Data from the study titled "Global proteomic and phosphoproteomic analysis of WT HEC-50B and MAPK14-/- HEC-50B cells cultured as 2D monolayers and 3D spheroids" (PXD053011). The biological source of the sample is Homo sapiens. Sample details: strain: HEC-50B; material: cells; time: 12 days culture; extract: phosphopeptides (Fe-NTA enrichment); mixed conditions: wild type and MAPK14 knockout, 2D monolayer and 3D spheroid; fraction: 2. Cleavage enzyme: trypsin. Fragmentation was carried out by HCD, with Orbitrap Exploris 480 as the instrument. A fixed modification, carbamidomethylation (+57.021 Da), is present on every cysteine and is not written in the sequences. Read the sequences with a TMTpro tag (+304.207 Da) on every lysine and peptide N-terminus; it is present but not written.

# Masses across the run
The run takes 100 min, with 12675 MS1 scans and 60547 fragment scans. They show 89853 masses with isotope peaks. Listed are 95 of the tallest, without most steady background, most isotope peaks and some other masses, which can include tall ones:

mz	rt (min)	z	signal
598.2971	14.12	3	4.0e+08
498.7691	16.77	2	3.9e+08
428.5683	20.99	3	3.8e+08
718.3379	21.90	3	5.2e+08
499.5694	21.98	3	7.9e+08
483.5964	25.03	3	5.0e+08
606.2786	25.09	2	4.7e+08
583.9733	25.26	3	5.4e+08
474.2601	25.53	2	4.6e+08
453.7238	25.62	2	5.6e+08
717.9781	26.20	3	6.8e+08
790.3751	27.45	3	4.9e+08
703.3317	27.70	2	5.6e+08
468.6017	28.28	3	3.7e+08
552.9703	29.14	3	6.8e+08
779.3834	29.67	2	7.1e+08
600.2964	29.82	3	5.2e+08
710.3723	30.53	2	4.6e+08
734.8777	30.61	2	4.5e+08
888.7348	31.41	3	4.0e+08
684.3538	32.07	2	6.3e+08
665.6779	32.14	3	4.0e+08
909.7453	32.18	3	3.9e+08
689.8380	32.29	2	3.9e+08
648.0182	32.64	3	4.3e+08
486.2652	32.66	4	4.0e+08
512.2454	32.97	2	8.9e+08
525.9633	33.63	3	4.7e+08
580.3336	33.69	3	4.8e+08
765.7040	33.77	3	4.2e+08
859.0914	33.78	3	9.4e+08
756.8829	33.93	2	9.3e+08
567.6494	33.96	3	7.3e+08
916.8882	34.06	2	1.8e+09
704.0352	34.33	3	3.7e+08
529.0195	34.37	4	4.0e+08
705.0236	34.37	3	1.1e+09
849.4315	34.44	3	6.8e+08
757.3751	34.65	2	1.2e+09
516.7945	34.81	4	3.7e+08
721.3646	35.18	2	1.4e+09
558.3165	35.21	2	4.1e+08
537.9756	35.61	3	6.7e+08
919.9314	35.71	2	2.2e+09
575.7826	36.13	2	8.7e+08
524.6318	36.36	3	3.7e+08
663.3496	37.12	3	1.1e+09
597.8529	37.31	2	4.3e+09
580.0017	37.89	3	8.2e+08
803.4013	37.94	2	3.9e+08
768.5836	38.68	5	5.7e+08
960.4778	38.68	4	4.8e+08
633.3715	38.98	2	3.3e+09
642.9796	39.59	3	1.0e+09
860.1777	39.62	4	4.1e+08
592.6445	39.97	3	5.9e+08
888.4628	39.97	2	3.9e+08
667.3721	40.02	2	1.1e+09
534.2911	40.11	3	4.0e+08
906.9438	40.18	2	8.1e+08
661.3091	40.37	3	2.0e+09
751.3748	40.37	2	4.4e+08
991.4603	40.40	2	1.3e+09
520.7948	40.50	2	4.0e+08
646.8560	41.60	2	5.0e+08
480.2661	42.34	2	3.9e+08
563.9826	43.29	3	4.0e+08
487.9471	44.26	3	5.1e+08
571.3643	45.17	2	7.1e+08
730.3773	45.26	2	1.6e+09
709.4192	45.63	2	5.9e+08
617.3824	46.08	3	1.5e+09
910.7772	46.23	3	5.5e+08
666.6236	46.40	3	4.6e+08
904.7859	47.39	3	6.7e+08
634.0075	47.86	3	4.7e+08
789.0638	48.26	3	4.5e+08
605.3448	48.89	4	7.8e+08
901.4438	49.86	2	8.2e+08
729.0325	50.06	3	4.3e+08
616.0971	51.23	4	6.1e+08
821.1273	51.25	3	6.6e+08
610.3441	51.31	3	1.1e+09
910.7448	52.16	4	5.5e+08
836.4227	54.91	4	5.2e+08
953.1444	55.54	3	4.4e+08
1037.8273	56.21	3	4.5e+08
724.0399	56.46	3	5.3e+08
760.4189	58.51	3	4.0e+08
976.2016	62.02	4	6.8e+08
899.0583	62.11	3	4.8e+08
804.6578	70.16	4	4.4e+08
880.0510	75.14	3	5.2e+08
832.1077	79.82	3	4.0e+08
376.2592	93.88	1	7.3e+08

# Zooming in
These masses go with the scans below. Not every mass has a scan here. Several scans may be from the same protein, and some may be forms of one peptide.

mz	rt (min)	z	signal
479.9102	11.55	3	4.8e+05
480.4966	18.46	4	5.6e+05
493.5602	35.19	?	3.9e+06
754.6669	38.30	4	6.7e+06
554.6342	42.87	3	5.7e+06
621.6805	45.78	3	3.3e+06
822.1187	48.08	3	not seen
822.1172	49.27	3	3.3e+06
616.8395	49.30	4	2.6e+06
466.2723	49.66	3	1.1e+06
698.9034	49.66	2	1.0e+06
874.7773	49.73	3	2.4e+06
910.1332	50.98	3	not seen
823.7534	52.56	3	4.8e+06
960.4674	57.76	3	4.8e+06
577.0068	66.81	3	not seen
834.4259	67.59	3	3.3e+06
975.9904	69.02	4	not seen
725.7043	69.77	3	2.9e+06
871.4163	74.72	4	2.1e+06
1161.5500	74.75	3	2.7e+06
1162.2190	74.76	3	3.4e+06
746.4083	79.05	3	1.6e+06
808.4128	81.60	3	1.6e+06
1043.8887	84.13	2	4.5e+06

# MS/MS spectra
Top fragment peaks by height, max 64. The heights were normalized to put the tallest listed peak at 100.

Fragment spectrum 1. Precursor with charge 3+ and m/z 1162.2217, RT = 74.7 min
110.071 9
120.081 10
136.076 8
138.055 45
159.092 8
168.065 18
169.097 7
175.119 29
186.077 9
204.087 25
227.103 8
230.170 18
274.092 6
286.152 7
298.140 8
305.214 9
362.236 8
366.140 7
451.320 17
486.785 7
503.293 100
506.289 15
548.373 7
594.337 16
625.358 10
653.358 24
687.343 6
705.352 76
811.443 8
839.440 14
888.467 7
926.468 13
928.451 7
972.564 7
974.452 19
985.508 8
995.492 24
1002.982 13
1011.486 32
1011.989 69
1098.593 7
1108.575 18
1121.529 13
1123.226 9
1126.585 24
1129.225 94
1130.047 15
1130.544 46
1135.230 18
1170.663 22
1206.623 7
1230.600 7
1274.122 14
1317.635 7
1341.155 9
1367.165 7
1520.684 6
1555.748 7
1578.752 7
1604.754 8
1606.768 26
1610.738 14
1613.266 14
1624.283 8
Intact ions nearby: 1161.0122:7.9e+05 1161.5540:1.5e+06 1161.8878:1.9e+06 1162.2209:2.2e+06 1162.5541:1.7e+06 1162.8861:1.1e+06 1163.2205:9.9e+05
Ranked matches: {"GGSFWSSIPAS(ph)PASRPGSFTFPGDSDSLQR picked at isotope +2": "90%"}
Source protein: Triple functional domain protein (TRIO, O75962)
What each peak is: 120.081 = immonium F; 159.092 = immonium W; 169.097 = internal PA; 175.119 = y1+; 286.152 = y2-NH3+; 305.214 = cleaved tag; 362.236 = b1+; 503.293 = y4+; 506.289 = b3+; 625.358 = a4+; 653.358 = b4+; 687.343 = y6-H2O+; 705.352 = y6+; 811.443 = a5+; 839.440 = b5+; 926.468 = b6+; 974.452 = y9+; 995.492 = b7-H2O+; 1002.982 = y19-NH3++; 1011.486 = y19++; 1011.989 = y19++ iso1; 1098.593 = a8+; 1108.575 = b8-H2O+; 1121.529 = y10+; 1126.585 = b8+; 1130.047 = y22-H3PO4++; 1130.544 = y22-H3PO4++ iso1; 1610.738 = y15+

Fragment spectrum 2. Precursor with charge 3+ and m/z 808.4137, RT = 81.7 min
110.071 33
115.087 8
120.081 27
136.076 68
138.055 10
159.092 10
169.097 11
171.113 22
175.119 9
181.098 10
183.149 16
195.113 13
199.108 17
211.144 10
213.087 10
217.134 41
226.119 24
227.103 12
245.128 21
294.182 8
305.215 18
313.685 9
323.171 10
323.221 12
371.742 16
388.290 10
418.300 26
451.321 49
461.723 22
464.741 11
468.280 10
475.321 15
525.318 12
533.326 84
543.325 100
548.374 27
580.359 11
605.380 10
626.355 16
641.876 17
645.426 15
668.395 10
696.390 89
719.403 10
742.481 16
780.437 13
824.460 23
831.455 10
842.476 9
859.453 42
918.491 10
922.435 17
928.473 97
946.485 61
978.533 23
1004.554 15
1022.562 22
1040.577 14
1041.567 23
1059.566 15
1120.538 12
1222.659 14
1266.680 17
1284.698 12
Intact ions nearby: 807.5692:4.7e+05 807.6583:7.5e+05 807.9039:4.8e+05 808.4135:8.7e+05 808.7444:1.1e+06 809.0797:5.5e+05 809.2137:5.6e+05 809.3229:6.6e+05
Ranked matches: {"LDYYSIPFPTPTT(ph)PLTGR": "95%"}
Source protein: Ubiquitin-associated protein 2-like (UBAP2L, Q14157)
What each peak is: 120.081 = immonium F; 136.076 = immonium Y; 171.113 = internal PT-CO; 175.119 = y1+; 181.098 = internal PT-H2O; 183.149 = internal IP-CO; 199.108 = internal PT; 211.144 = internal IP; 217.134 = internal PF-CO; 245.128 = internal PF; 305.215 = cleaved tag; 313.685 = y6-H3PO4++; 418.300 = b1+; 461.723 = y8++; 525.318 = y5-H2O+; 533.326 = b2+; 543.325 = y5+; 668.395 = a3+; 696.390 = b3+; 824.460 = y8-H3PO4+; 831.455 = a4+; 859.453 = b4+; 918.491 = a5+; 922.435 = y8+; 928.473 = b5-H2O+; 946.485 = b5+; 1022.562 = y10-H3PO4+; 1041.567 = b6-H2O+; 1059.566 = b6+; 1120.538 = y10+; 1266.680 = y12-H3PO4+

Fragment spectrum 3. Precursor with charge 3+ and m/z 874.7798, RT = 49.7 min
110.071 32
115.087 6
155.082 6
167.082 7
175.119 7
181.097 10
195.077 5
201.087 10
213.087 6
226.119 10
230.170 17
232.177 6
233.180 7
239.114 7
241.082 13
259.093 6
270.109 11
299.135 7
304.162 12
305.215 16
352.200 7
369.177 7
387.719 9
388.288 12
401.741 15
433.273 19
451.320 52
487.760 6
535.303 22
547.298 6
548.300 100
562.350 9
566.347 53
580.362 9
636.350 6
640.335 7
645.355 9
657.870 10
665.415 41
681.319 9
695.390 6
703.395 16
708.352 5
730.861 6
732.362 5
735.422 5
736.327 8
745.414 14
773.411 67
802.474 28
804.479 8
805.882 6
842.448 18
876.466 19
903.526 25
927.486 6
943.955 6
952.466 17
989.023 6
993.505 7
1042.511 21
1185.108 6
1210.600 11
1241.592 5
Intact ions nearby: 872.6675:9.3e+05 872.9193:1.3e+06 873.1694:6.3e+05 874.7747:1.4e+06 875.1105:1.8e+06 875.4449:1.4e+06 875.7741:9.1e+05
Ranked matches: {"QDPQPGDVS(ph)PSNITHVDK": "90%"}
Source protein: Mastermind-like domain-containing protein 1 (MAMLD1, Q13495)
What each peak is: 110.071 = immonium H; 155.082 = internal PG; 213.087 = internal DP; 226.119 = internal PQ; 239.114 = internal TH; 270.109 = internal PGD; 299.135 = internal PSN; 305.215 = cleaved tag; 352.200 = internal ITH; 369.177 = internal PGDV; 401.741 = y4++; 433.273 = b1+; 451.320 = y1+; 548.300 = b2+; 566.347 = y2+; 645.355 = b3+; 657.870 = y9++; 665.415 = y3+; 732.362 = y10-H2O++; 745.414 = a4+; 773.411 = b4+; 802.474 = y4+; 876.466 = y14-H3PO4++; 903.526 = y5+; 927.486 = b6+; 989.023 = y16-H3PO4++; 1042.511 = b7+; 1210.600 = b9-H3PO4+

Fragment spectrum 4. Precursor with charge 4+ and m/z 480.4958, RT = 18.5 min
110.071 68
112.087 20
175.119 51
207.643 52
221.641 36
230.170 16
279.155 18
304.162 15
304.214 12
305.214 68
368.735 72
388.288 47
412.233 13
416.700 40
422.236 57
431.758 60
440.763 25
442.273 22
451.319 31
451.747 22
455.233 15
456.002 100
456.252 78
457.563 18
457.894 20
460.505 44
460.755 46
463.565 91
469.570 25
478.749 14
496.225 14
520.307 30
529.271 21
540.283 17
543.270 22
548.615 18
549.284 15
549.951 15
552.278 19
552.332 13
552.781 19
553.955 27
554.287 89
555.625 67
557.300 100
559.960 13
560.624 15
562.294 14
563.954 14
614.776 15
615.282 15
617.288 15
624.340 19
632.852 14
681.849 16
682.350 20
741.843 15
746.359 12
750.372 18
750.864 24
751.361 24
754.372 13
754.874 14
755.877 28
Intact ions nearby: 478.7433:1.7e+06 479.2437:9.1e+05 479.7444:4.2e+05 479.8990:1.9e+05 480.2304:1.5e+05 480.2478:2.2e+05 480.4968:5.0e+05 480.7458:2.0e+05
Ranked matches: {"HDSSRS(ph)EERK": "55%", "HDSS(ph)RSEERK": "20%", "HDS(ph)SRSEERK": "20%"}
Source protein: Histone-lysine N-methyltransferase NSD3 (NSD3, Q9BZ95)
What each peak is for the first candidate: 110.071 = immonium H; 112.087 = immonium R-NH3; 221.641 = b1++; 279.155 = b2++; 304.214 = y2++; 305.214 = cleaved tag; 368.735 = y3++; 442.273 = b1+; 451.319 = y1+; 456.002 = prec-H3PO4++++; 456.252 = prec-H3PO4++++ iso1; 478.749 = b6-H3PO4++; 543.270 = b7-H3PO4++; 557.300 = b2+; 632.852 = y8-H3PO4++

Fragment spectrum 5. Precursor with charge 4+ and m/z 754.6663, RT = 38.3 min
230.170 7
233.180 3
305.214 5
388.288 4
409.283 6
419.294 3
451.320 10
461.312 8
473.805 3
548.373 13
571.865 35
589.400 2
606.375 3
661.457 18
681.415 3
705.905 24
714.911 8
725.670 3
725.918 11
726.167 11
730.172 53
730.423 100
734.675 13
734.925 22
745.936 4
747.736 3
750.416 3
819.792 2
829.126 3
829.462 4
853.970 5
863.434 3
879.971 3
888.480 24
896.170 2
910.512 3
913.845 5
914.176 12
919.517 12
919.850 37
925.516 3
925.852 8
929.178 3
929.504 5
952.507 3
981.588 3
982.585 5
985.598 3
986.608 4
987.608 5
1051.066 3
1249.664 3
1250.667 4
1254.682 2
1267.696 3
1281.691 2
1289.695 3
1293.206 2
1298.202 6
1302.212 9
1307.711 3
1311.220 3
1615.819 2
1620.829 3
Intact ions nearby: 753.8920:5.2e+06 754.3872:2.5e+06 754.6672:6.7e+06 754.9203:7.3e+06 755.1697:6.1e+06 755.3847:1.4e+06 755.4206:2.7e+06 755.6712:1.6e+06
Ranked matches: {"RPNKQEESES(ph)PVERPLK": "98%"}
Source protein: SRSF protein kinase 1 (SRPK1, Q96SB4)
What each peak is: 305.214 = cleaved tag; 409.283 = y4++; 451.320 = y1+; 461.312 = b1+; 473.805 = y5++; 571.865 = y7++; 606.375 = y8-H3PO4++; 661.457 = y3+; 681.415 = b6++; 730.172 = prec-H3PO4++++; 730.423 = prec-H3PO4++++ iso1; 745.936 = b7++; 750.416 = prec-NH3++++; 853.970 = b9++; 888.480 = b10-H3PO4++; 1051.066 = b13-H3PO4++

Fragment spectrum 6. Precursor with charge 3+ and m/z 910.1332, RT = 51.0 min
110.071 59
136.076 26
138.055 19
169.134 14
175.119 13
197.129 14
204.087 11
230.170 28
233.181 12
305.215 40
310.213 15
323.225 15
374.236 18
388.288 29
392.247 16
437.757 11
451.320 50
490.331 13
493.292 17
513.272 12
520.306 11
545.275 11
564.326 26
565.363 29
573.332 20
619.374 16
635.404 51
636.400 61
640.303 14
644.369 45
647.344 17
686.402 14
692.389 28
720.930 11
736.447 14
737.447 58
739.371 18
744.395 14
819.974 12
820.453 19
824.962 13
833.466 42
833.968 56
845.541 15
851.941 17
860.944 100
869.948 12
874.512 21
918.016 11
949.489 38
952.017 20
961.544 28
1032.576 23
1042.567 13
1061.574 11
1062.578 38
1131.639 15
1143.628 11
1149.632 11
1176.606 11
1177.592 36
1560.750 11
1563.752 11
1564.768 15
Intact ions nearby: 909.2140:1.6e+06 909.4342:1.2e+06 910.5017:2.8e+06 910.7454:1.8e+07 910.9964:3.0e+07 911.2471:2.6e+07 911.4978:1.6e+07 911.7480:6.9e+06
Ranked matches: {"S(ph)PAVATSTAAPPPPSS(ph)PLPSK": "60%", "S(ph)PAVATSTAAPPPPS(ph)SPLPSK": "10%", "SPAVAT(ph)STAAPPPPSS(ph)PLPSK": "5%"}
Source protein: Ubiquitin-associated protein 2-like (UBAP2L, Q14157), if the peptide is right
What each peak is for the first candidate: 305.215 = cleaved tag; 451.320 = y1+; 635.404 = y3+; 640.303 = b3+; 647.344 = y9++; 739.371 = b4+; 744.395 = y11++; 845.541 = y5+; 1143.628 = b10-H3PO4+

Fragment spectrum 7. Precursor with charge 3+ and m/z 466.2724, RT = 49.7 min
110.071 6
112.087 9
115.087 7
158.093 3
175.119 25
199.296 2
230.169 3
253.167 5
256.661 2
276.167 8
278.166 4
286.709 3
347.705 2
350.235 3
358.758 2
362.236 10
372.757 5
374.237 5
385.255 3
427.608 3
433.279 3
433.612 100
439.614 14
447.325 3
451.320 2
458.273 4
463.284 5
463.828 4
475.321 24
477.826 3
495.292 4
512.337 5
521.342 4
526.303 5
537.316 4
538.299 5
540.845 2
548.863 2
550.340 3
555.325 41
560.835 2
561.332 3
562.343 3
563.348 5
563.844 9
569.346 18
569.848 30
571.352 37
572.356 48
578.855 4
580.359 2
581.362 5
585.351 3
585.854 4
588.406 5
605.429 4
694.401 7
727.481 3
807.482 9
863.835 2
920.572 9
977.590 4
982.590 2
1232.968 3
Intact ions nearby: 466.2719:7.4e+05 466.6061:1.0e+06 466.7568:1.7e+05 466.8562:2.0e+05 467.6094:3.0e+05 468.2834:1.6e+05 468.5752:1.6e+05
Ranked matches: {"GILRPLS(ph)TR": "98%"}
Source protein: Nucleolar complex protein 2 homolog (NOC2L, Q9Y3T9)
What each peak is: 112.087 = immonium R-NH3; 158.093 = y1-NH3+; 175.119 = y1+; 276.167 = y2+; 278.166 = y5-H3PO4++; 362.236 = b1+; 372.757 = b4++; 433.612 = prec-H3PO4+++; 447.325 = a2+; 458.273 = y4-H3PO4+; 475.321 = b2+; 477.826 = b6++; 512.337 = b7-H3PO4++; 555.325 = y5-H3PO4+; 588.406 = b3+; 727.481 = b4-NH3+

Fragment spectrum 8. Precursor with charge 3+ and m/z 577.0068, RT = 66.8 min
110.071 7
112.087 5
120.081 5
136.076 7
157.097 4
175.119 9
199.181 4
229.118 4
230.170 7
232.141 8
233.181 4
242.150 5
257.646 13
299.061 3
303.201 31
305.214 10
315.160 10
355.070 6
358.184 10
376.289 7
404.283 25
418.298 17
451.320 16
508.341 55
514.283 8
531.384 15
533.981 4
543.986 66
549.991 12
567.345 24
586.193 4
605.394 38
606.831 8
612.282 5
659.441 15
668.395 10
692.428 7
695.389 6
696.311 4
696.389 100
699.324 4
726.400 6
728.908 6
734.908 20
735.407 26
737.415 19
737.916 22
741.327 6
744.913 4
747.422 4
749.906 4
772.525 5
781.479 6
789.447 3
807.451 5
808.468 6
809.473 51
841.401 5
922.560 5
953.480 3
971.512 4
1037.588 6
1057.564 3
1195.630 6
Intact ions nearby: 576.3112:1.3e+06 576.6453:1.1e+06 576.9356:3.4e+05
Ranked matches: {"VYELLDSPGK": "99%"}
Source protein: Bifunctional phosphoribosylaminoimidazole carboxylase/phosphoribosylaminoimidazole succinocarboxamide synthetase (PAICS, P22234)
What each peak is: 136.076 = immonium Y; 229.118 = internal LD; 303.201 = y3++; 305.214 = cleaved tag; 376.289 = a1+; 404.283 = b1+; 451.320 = y1+; 508.341 = y2+; 567.345 = b2+; 605.394 = y3+; 668.395 = a3+; 692.428 = y4+; 696.389 = b3+; 781.479 = a4+; 789.447 = y5-H2O+; 807.451 = y5+; 809.473 = b4+; 922.560 = b5+; 1037.588 = b6+

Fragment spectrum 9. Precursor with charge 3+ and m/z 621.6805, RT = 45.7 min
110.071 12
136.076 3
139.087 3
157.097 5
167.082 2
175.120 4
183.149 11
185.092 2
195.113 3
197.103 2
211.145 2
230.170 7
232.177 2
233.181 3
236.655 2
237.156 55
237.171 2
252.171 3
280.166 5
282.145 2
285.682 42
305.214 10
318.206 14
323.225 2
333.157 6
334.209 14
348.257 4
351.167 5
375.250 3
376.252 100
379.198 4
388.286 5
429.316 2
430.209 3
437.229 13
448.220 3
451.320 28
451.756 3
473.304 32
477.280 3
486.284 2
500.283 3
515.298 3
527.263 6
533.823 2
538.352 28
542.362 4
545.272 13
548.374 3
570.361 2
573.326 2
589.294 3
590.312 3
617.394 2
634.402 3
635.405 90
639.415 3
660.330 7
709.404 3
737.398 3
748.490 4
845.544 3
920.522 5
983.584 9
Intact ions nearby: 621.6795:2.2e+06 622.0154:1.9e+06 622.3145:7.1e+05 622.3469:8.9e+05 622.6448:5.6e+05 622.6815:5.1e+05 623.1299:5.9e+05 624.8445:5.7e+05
Ranked matches: {"APPPPSS(ph)PLPSK": "80%", "APPPPS(ph)SPLPSK": "20%"}
Source protein: Ubiquitin-associated protein 2-like (UBAP2L, Q14157)
What each peak is for the first candidate: 157.097 = internal PS-CO; 167.082 = internal PS-H2O; 183.149 = internal PL-CO; 185.092 = internal PS; 195.113 = internal PP; 211.145 = internal PL; 282.145 = internal PPS; 305.214 = cleaved tag; 318.206 = y3++; 348.257 = a1+; 376.252 = b1+; 379.198 = internal PPPS; 451.320 = y1+; 473.304 = b2+; 538.352 = y2+; 542.362 = a3+; 570.361 = b3+; 617.394 = y3-H2O+; 635.405 = y3+; 748.490 = y4+; 845.544 = y5+; 920.522 = b7-H3PO4+

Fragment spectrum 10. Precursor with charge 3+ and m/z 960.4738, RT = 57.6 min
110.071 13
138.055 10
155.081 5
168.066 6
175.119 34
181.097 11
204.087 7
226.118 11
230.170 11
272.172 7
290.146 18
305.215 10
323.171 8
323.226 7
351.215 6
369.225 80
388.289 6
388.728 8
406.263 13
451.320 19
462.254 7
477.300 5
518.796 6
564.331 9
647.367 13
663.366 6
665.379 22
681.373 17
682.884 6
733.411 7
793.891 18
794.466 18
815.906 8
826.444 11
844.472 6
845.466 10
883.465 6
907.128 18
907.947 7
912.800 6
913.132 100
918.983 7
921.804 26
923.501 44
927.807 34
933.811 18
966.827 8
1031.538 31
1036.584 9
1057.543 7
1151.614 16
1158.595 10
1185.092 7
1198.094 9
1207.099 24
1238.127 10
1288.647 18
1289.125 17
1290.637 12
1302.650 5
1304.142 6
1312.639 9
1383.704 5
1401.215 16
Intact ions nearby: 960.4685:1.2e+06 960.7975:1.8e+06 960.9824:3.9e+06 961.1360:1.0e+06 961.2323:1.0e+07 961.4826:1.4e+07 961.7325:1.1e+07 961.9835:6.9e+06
Ranked matches: {"TSSTLEIDTEELTSTSSRTS(ph)PPR": "75%"}
Source protein: E3 ubiquitin-protein ligase HECW2 (HECW2, Q9P2P5), if the peptide is right
What each peak is: 175.119 = y1+; 272.172 = y2+; 305.215 = cleaved tag; 351.215 = y3-H2O+; 369.225 = y3+; 406.263 = b1+; 663.366 = b4-H2O+; 681.373 = b4+; 794.466 = b5+; 815.906 = y15-H3PO4++; 923.501 = b6+; 927.807 = prec-H3PO4+++; 1036.584 = b7+; 1057.543 = y10-H3PO4+; 1151.614 = b8+; 1158.595 = y11-H3PO4+; 1207.099 = b20-H3PO4++; 1304.142 = b22-H3PO4++

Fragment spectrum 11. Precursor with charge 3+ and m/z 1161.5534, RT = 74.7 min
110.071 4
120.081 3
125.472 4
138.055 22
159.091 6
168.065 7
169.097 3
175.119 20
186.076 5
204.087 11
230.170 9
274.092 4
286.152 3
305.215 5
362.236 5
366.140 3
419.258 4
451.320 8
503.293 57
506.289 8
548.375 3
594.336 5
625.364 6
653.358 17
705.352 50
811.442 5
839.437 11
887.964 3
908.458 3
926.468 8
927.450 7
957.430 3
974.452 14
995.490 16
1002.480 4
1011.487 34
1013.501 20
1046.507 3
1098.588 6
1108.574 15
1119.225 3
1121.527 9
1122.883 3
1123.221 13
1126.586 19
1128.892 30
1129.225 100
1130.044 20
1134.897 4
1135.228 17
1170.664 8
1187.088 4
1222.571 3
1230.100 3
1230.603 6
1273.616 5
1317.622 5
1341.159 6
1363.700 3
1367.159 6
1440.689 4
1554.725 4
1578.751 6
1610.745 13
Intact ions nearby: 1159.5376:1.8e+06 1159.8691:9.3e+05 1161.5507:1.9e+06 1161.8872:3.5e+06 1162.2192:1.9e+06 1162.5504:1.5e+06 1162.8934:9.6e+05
Ranked matches: {"GGSFWSSIPAS(ph)PASRPGSFTFPGDSDSLQR": "98%"}
Source protein: Triple functional domain protein (TRIO, O75962)
What each peak is: 120.081 = immonium F; 159.091 = immonium W; 169.097 = internal PA; 175.119 = y1+; 286.152 = y2-NH3+; 305.215 = cleaved tag; 362.236 = b1+; 419.258 = b2+; 503.293 = y4+; 506.289 = b3+; 625.364 = a4+; 653.358 = b4+; 705.352 = y6+; 811.442 = a5+; 839.437 = b5+; 887.964 = b15-H3PO4++; 908.458 = b6-H2O+; 926.468 = b6+; 927.450 = y17++; 957.430 = y9-NH3+; 974.452 = y9+; 995.490 = b7-H2O+; 1002.480 = y19-H2O++; 1011.487 = y19++; 1013.501 = b7+; 1098.588 = a8+; 1108.574 = b8-H2O+; 1121.527 = y10+; 1126.586 = b8+; 1128.892 = prec-H3PO4+++; 1129.225 = prec-H3PO4+++ iso1; 1130.044 = y22-H3PO4++; 1222.571 = y11+; 1230.100 = y24-H3PO4++; 1230.603 = y24-H3PO4++ iso1; 1273.616 = y25-H3PO4++; 1363.700 = b11-H3PO4+; 1610.745 = y15+

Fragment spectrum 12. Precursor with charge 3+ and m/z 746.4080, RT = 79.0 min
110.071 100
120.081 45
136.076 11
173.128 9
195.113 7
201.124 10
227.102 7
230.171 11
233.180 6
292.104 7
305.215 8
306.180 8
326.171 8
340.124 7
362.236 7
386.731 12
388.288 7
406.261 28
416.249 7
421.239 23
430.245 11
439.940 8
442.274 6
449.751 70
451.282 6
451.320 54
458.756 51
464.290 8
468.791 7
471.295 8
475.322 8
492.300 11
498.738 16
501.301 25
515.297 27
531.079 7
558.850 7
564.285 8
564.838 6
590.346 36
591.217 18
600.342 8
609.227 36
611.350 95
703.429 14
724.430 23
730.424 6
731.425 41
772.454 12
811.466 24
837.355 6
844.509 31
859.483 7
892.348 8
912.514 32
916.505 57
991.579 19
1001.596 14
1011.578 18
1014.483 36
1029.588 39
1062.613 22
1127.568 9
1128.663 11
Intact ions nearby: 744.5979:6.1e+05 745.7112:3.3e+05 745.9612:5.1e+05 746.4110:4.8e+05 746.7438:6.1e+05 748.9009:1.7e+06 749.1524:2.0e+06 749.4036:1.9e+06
Ranked matches: {"GLDLS(ph)SGLVVTSLCK": "95%"}
Source protein: ADP-ribosylation factor-like protein 2-binding protein (ARL2BP, Q9Y2Y0)
What each peak is: 305.215 = cleaved tag; 306.180 = y2++; 362.236 = b1+; 451.320 = y1+; 475.322 = b2+; 590.346 = b3+; 611.350 = y2+; 703.429 = b4+; 724.430 = y3+; 772.454 = b5-H3PO4+; 811.466 = y4+; 859.483 = b6-H3PO4+; 912.514 = y5+; 916.505 = b7-H3PO4+; 1011.578 = y6+; 1014.483 = b7+; 1029.588 = b8-H3PO4+; 1127.568 = b8+; 1128.663 = b9-H3PO4+

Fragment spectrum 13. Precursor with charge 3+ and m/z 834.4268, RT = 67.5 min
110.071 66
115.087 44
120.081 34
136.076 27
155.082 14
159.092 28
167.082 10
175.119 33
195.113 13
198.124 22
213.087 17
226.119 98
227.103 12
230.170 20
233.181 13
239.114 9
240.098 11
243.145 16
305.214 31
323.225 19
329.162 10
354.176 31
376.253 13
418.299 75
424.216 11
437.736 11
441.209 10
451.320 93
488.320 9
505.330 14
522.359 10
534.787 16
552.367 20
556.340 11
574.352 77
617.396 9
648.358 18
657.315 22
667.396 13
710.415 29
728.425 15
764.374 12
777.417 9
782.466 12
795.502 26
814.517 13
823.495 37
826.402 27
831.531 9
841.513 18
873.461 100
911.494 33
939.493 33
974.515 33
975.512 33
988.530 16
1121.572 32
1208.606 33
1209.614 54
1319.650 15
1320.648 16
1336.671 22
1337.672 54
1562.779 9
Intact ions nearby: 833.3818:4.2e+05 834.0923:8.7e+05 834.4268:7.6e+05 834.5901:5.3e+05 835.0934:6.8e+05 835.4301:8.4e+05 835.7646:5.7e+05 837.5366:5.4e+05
Ranked matches: {"LSS(ph)PGLPQQSFTPQCSLIR picked at isotope +1": "95%"}
Source protein: Mastermind-like domain-containing protein 1 (MAMLD1, Q13495)
What each peak is: 120.081 = immonium F; 175.119 = y1+; 305.214 = cleaved tag; 354.176 = internal PQQ; 418.299 = b1+; 441.209 = internal PQQS; 488.320 = y4+; 505.330 = b2+; 574.352 = b3-H3PO4+; 648.358 = y5+; 728.425 = b5-H3PO4+; 826.402 = b5+; 841.513 = b6-H3PO4+; 873.461 = y7+; 911.494 = a6+; 939.493 = b6+; 974.515 = y8+; 975.512 = y8+ iso1; 1121.572 = y9+; 1208.606 = y10+; 1209.614 = y10+ iso1; 1319.650 = y11-NH3+; 1320.648 = y11-NH3+ iso1; 1336.671 = y11+; 1337.672 = y11+ iso1

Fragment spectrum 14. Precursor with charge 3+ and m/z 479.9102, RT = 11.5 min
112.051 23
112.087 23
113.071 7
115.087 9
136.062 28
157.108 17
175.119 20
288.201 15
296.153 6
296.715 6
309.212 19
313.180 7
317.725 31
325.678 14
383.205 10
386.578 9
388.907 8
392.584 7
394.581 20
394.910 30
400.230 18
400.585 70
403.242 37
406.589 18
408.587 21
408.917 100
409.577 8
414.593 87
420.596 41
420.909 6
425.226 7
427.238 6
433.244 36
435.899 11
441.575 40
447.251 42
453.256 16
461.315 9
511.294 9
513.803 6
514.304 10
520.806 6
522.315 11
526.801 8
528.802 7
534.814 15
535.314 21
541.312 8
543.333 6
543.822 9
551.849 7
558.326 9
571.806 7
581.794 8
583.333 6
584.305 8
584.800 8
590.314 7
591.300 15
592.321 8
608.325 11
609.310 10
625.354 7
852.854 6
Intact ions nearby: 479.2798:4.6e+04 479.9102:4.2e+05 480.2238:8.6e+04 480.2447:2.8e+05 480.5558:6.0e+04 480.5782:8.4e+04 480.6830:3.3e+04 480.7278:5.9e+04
Ranked matches: none found

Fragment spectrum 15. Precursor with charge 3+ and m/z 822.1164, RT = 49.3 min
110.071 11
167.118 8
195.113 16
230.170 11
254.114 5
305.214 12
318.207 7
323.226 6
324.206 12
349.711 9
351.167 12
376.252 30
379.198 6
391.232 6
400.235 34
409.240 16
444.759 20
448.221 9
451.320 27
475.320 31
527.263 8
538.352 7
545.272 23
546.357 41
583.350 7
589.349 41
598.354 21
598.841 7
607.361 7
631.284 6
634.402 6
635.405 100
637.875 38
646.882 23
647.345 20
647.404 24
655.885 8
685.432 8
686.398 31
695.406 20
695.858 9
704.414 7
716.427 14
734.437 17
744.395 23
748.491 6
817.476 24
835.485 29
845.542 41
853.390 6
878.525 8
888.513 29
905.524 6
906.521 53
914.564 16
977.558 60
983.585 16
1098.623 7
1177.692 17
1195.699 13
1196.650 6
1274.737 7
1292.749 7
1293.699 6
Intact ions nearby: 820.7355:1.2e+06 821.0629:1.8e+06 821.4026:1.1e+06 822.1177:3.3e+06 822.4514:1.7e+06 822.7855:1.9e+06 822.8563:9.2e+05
Ranked matches: {"AVATSTAAPPPPSS(ph)PLPSK": "95%", "AVATSTAAPPPPS(ph)SPLPSK": "5%"}
Source protein: Ubiquitin-associated protein 2-like (UBAP2L, Q14157)
What each peak is for the first candidate: 167.118 = internal PP-CO; 195.113 = internal PP; 305.214 = cleaved tag; 318.207 = y3++; 376.252 = b1+; 379.198 = internal PPPS; 451.320 = y1+; 475.320 = b2+; 538.352 = y2+; 546.357 = b3+; 598.354 = y9-H3PO4++; 635.405 = y3+; 646.882 = y10-H3PO4++; 647.345 = y9++; 647.404 = b4+; 695.406 = y11-H3PO4++; 716.427 = b5-H2O+; 734.437 = b5+; 744.395 = y11++; 748.491 = y4+; 817.476 = b6-H2O+; 835.485 = b6+; 845.542 = y5+; 878.525 = a7+; 888.513 = b7-H2O+; 906.521 = b7+; 914.564 = y6-H3PO4+; 977.558 = b8+; 1195.699 = y9-H3PO4+; 1292.749 = y10-H3PO4+

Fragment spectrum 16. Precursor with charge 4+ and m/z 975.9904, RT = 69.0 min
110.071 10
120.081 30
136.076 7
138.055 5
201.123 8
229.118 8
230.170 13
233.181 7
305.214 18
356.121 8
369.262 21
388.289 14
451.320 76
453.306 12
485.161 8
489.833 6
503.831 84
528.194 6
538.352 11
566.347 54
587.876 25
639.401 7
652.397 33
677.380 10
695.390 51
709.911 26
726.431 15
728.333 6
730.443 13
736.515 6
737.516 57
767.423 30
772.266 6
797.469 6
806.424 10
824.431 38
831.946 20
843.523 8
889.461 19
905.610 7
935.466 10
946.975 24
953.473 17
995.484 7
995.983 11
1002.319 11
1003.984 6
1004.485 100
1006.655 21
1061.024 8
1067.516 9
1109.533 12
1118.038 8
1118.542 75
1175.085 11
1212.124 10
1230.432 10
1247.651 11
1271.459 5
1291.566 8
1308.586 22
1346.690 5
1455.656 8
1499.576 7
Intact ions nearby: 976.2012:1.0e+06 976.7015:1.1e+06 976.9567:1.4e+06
Ranked matches: not identified

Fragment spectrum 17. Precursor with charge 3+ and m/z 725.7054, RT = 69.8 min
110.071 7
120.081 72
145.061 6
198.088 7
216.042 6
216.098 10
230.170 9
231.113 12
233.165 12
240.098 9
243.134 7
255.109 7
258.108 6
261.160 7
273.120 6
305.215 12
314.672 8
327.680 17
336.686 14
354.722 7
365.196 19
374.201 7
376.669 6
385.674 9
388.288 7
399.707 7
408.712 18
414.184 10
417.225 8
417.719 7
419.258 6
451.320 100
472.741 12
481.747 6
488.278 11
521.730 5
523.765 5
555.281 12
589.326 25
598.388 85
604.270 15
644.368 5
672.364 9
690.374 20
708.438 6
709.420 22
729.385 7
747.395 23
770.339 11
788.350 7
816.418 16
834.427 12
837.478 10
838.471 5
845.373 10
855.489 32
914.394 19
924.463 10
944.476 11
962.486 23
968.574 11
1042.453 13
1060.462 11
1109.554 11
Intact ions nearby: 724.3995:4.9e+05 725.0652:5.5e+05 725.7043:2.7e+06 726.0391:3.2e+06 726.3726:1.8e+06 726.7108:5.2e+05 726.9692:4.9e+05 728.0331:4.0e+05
Ranked matches: {"GGS(ph)TTGSQFLEQFK": "90%", "GGST(ph)TGSQFLEQFK": "5%"}
Source protein: Ubiquitin-associated protein 2-like (UBAP2L, Q14157)
What each peak is for the first candidate: 120.081 = immonium F; 145.061 = internal GS; 198.088 = internal SQ-H2O; 216.098 = internal SQ; 233.165 = internal FL-CO; 240.098 = internal EQ-H2O; 243.134 = internal LE; 255.109 = internal GSQ-H2O; 258.108 = internal EQ; 261.160 = internal FL; 273.120 = internal GSQ; 305.215 = cleaved tag; 419.258 = b2+; 451.320 = y1+; 488.278 = b3-H3PO4+; 589.326 = b4-H3PO4+; 598.388 = y2+; 690.374 = b5-H3PO4+; 708.438 = y3-H2O+; 709.420 = y3-NH3+; 747.395 = b6-H3PO4+; 770.339 = b5-H2O+; 788.350 = b5+; 834.427 = b7-H3PO4+; 837.478 = y4-H2O+; 838.471 = y4-NH3+; 845.373 = b6+; 855.489 = y4+; 914.394 = b7-H2O+; 962.486 = b8-H3PO4+; 968.574 = y5+; 1042.453 = b8-H2O+; 1060.462 = b8+; 1109.554 = b9-H3PO4+

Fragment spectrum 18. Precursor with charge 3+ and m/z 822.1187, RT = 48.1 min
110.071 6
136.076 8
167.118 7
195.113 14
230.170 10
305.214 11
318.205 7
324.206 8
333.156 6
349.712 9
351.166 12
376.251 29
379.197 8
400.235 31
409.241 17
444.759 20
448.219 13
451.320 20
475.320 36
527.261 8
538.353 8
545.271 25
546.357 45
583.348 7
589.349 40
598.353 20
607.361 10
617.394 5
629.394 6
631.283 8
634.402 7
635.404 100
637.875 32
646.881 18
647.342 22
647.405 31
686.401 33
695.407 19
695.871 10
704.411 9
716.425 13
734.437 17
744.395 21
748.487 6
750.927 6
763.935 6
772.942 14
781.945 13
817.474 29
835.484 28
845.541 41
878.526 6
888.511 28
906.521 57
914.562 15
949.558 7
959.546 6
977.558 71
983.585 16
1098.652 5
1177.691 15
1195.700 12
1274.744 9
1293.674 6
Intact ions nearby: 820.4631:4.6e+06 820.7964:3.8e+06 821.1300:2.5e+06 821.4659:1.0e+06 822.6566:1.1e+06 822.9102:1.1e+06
The same precursor as scan 15. Shared peaks include scan 15's y1+, y2+, y3+, y3++, y4+, y5+, y9++ and y11++.
Ranked matches: {"AVATSTAAPPPPSS(ph)PLPSK": "95%"}
Source protein: Ubiquitin-associated protein 2-like (UBAP2L, Q14157)
What each peak is: 167.118 = internal PP-CO; 195.113 = internal PP; 305.214 = cleaved tag; 318.205 = y3++; 376.251 = b1+; 379.197 = internal PPPS; 451.320 = y1+; 475.320 = b2+; 538.353 = y2+; 546.357 = b3+; 598.353 = y9-H3PO4++; 617.394 = y3-H2O+; 629.394 = b4-H2O+; 635.404 = y3+; 646.881 = y10-H3PO4++; 647.342 = y9++; 647.405 = b4+; 695.407 = y11-H3PO4++; 695.871 = y10++; 716.425 = b5-H2O+; 734.437 = b5+; 744.395 = y11++; 748.487 = y4+; 817.474 = b6-H2O+; 835.484 = b6+; 845.541 = y5+; 878.526 = a7+; 888.511 = b7-H2O+; 906.521 = b7+; 914.562 = y6-H3PO4+; 949.558 = a8+; 959.546 = b8-H2O+; 977.558 = b8+; 1098.652 = y8-H3PO4+; 1195.700 = y9-H3PO4+; 1293.674 = y9+

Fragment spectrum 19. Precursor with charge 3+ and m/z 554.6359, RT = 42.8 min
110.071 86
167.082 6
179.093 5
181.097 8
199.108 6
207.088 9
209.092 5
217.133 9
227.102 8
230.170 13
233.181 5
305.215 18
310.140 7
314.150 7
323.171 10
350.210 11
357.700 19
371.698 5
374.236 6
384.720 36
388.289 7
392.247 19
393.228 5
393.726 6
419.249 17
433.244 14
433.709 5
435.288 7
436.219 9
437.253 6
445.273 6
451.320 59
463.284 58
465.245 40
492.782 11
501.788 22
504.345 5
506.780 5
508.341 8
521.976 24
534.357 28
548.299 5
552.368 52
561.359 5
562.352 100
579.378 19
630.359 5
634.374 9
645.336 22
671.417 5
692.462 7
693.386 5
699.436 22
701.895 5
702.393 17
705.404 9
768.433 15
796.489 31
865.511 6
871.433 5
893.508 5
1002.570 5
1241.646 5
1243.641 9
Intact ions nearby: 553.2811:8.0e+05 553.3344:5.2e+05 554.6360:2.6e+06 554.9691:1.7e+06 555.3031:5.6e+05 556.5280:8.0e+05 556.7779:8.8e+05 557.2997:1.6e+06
Ranked matches: {"SAVHS(ph)PFTK": "99%"}
Source protein: Ubiquitin-associated protein 2-like (UBAP2L, Q14157)
What each peak is: 110.071 = immonium H; 305.215 = cleaved tag; 350.210 = b4++; 384.720 = b5-H3PO4++; 392.247 = b1+; 433.244 = b6-H3PO4++; 433.709 = b5++; 435.288 = a2+; 445.273 = b2-H2O+; 451.320 = y1+; 463.284 = b2+; 501.788 = y6-H3PO4++; 506.780 = b7-H3PO4++; 521.976 = prec-H3PO4+++; 534.357 = a3+; 552.368 = y2+; 562.352 = b3+; 699.436 = y3+; 768.433 = b5-H3PO4+; 796.489 = y4+; 865.511 = y5-H3PO4+; 1002.570 = y6-H3PO4+

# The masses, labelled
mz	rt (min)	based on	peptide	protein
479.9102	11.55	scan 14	not assigned	-
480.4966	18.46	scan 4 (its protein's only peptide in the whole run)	HDSSRS(ph)EERK (site uncertain)	NSD3 (rests on one peptide)
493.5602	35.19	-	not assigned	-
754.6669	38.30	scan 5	RPNKQEESES(ph)PVERPLK	SRPK1
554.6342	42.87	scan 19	SAVHS(ph)PFTK	UBAP2L
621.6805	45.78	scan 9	APPPPSS(ph)PLPSK (site uncertain)	UBAP2L
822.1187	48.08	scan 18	AVATSTAAPPPPSS(ph)PLPSK	UBAP2L
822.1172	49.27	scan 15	AVATSTAAPPPPSS(ph)PLPSK (site uncertain)	UBAP2L
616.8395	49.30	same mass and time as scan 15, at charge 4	AVATSTAAPPPPSS(ph)PLPSK (site uncertain)	UBAP2L
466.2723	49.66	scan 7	GILRPLS(ph)TR	NOC2L
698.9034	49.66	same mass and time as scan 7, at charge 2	GILRPLS(ph)TR	NOC2L
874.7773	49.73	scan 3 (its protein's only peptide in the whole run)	QDPQPGDVS(ph)PSNITHVDK	MAMLD1 (rests on one peptide)
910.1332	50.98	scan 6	S(ph)PAVATSTAAPPPPSS(ph)PLPSK (uncertain)	UBAP2L, if the peptide is right
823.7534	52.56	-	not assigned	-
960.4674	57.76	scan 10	TSSTLEIDTEELTSTSSRTS(ph)PPR (uncertain)	HECW2, if the peptide is right
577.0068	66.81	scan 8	VYELLDSPGK	PAICS
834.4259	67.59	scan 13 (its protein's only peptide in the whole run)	LSS(ph)PGLPQQSFTPQCSLIR picked at isotope +1	MAMLD1 (rests on one peptide)
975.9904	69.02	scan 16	not assigned	-
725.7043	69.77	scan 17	GGS(ph)TTGSQFLEQFK (site uncertain)	UBAP2L
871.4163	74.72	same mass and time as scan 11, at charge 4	GGSFWSSIPAS(ph)PASRPGSFTFPGDSDSLQR	TRIO
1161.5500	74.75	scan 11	GGSFWSSIPAS(ph)PASRPGSFTFPGDSDSLQR	TRIO
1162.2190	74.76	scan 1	GGSFWSSIPAS(ph)PASRPGSFTFPGDSDSLQR picked at isotope +2	TRIO
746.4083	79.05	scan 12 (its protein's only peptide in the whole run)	GLDLS(ph)SGLVVTSLCK	ARL2BP (rests on one peptide)
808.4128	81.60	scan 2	LDYYSIPFPTPTT(ph)PLTGR	UBAP2L
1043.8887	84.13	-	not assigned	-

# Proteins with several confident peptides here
- Scans 2, 9, 15, 17, 18 and 19: 5 peptides of Ubiquitin-associated protein 2-like (UBAP2L, Q14157). These scans cover residues 354-367, 412-420, 441-459 and 832-849 of its 1087 residues. Scan 6 may belong here too.
- Scans 3 and 13: 2 peptides of Mastermind-like domain-containing protein 1 (MAMLD1, Q13495). These scans cover residues 463-481 and 668-685 of its 774 residues.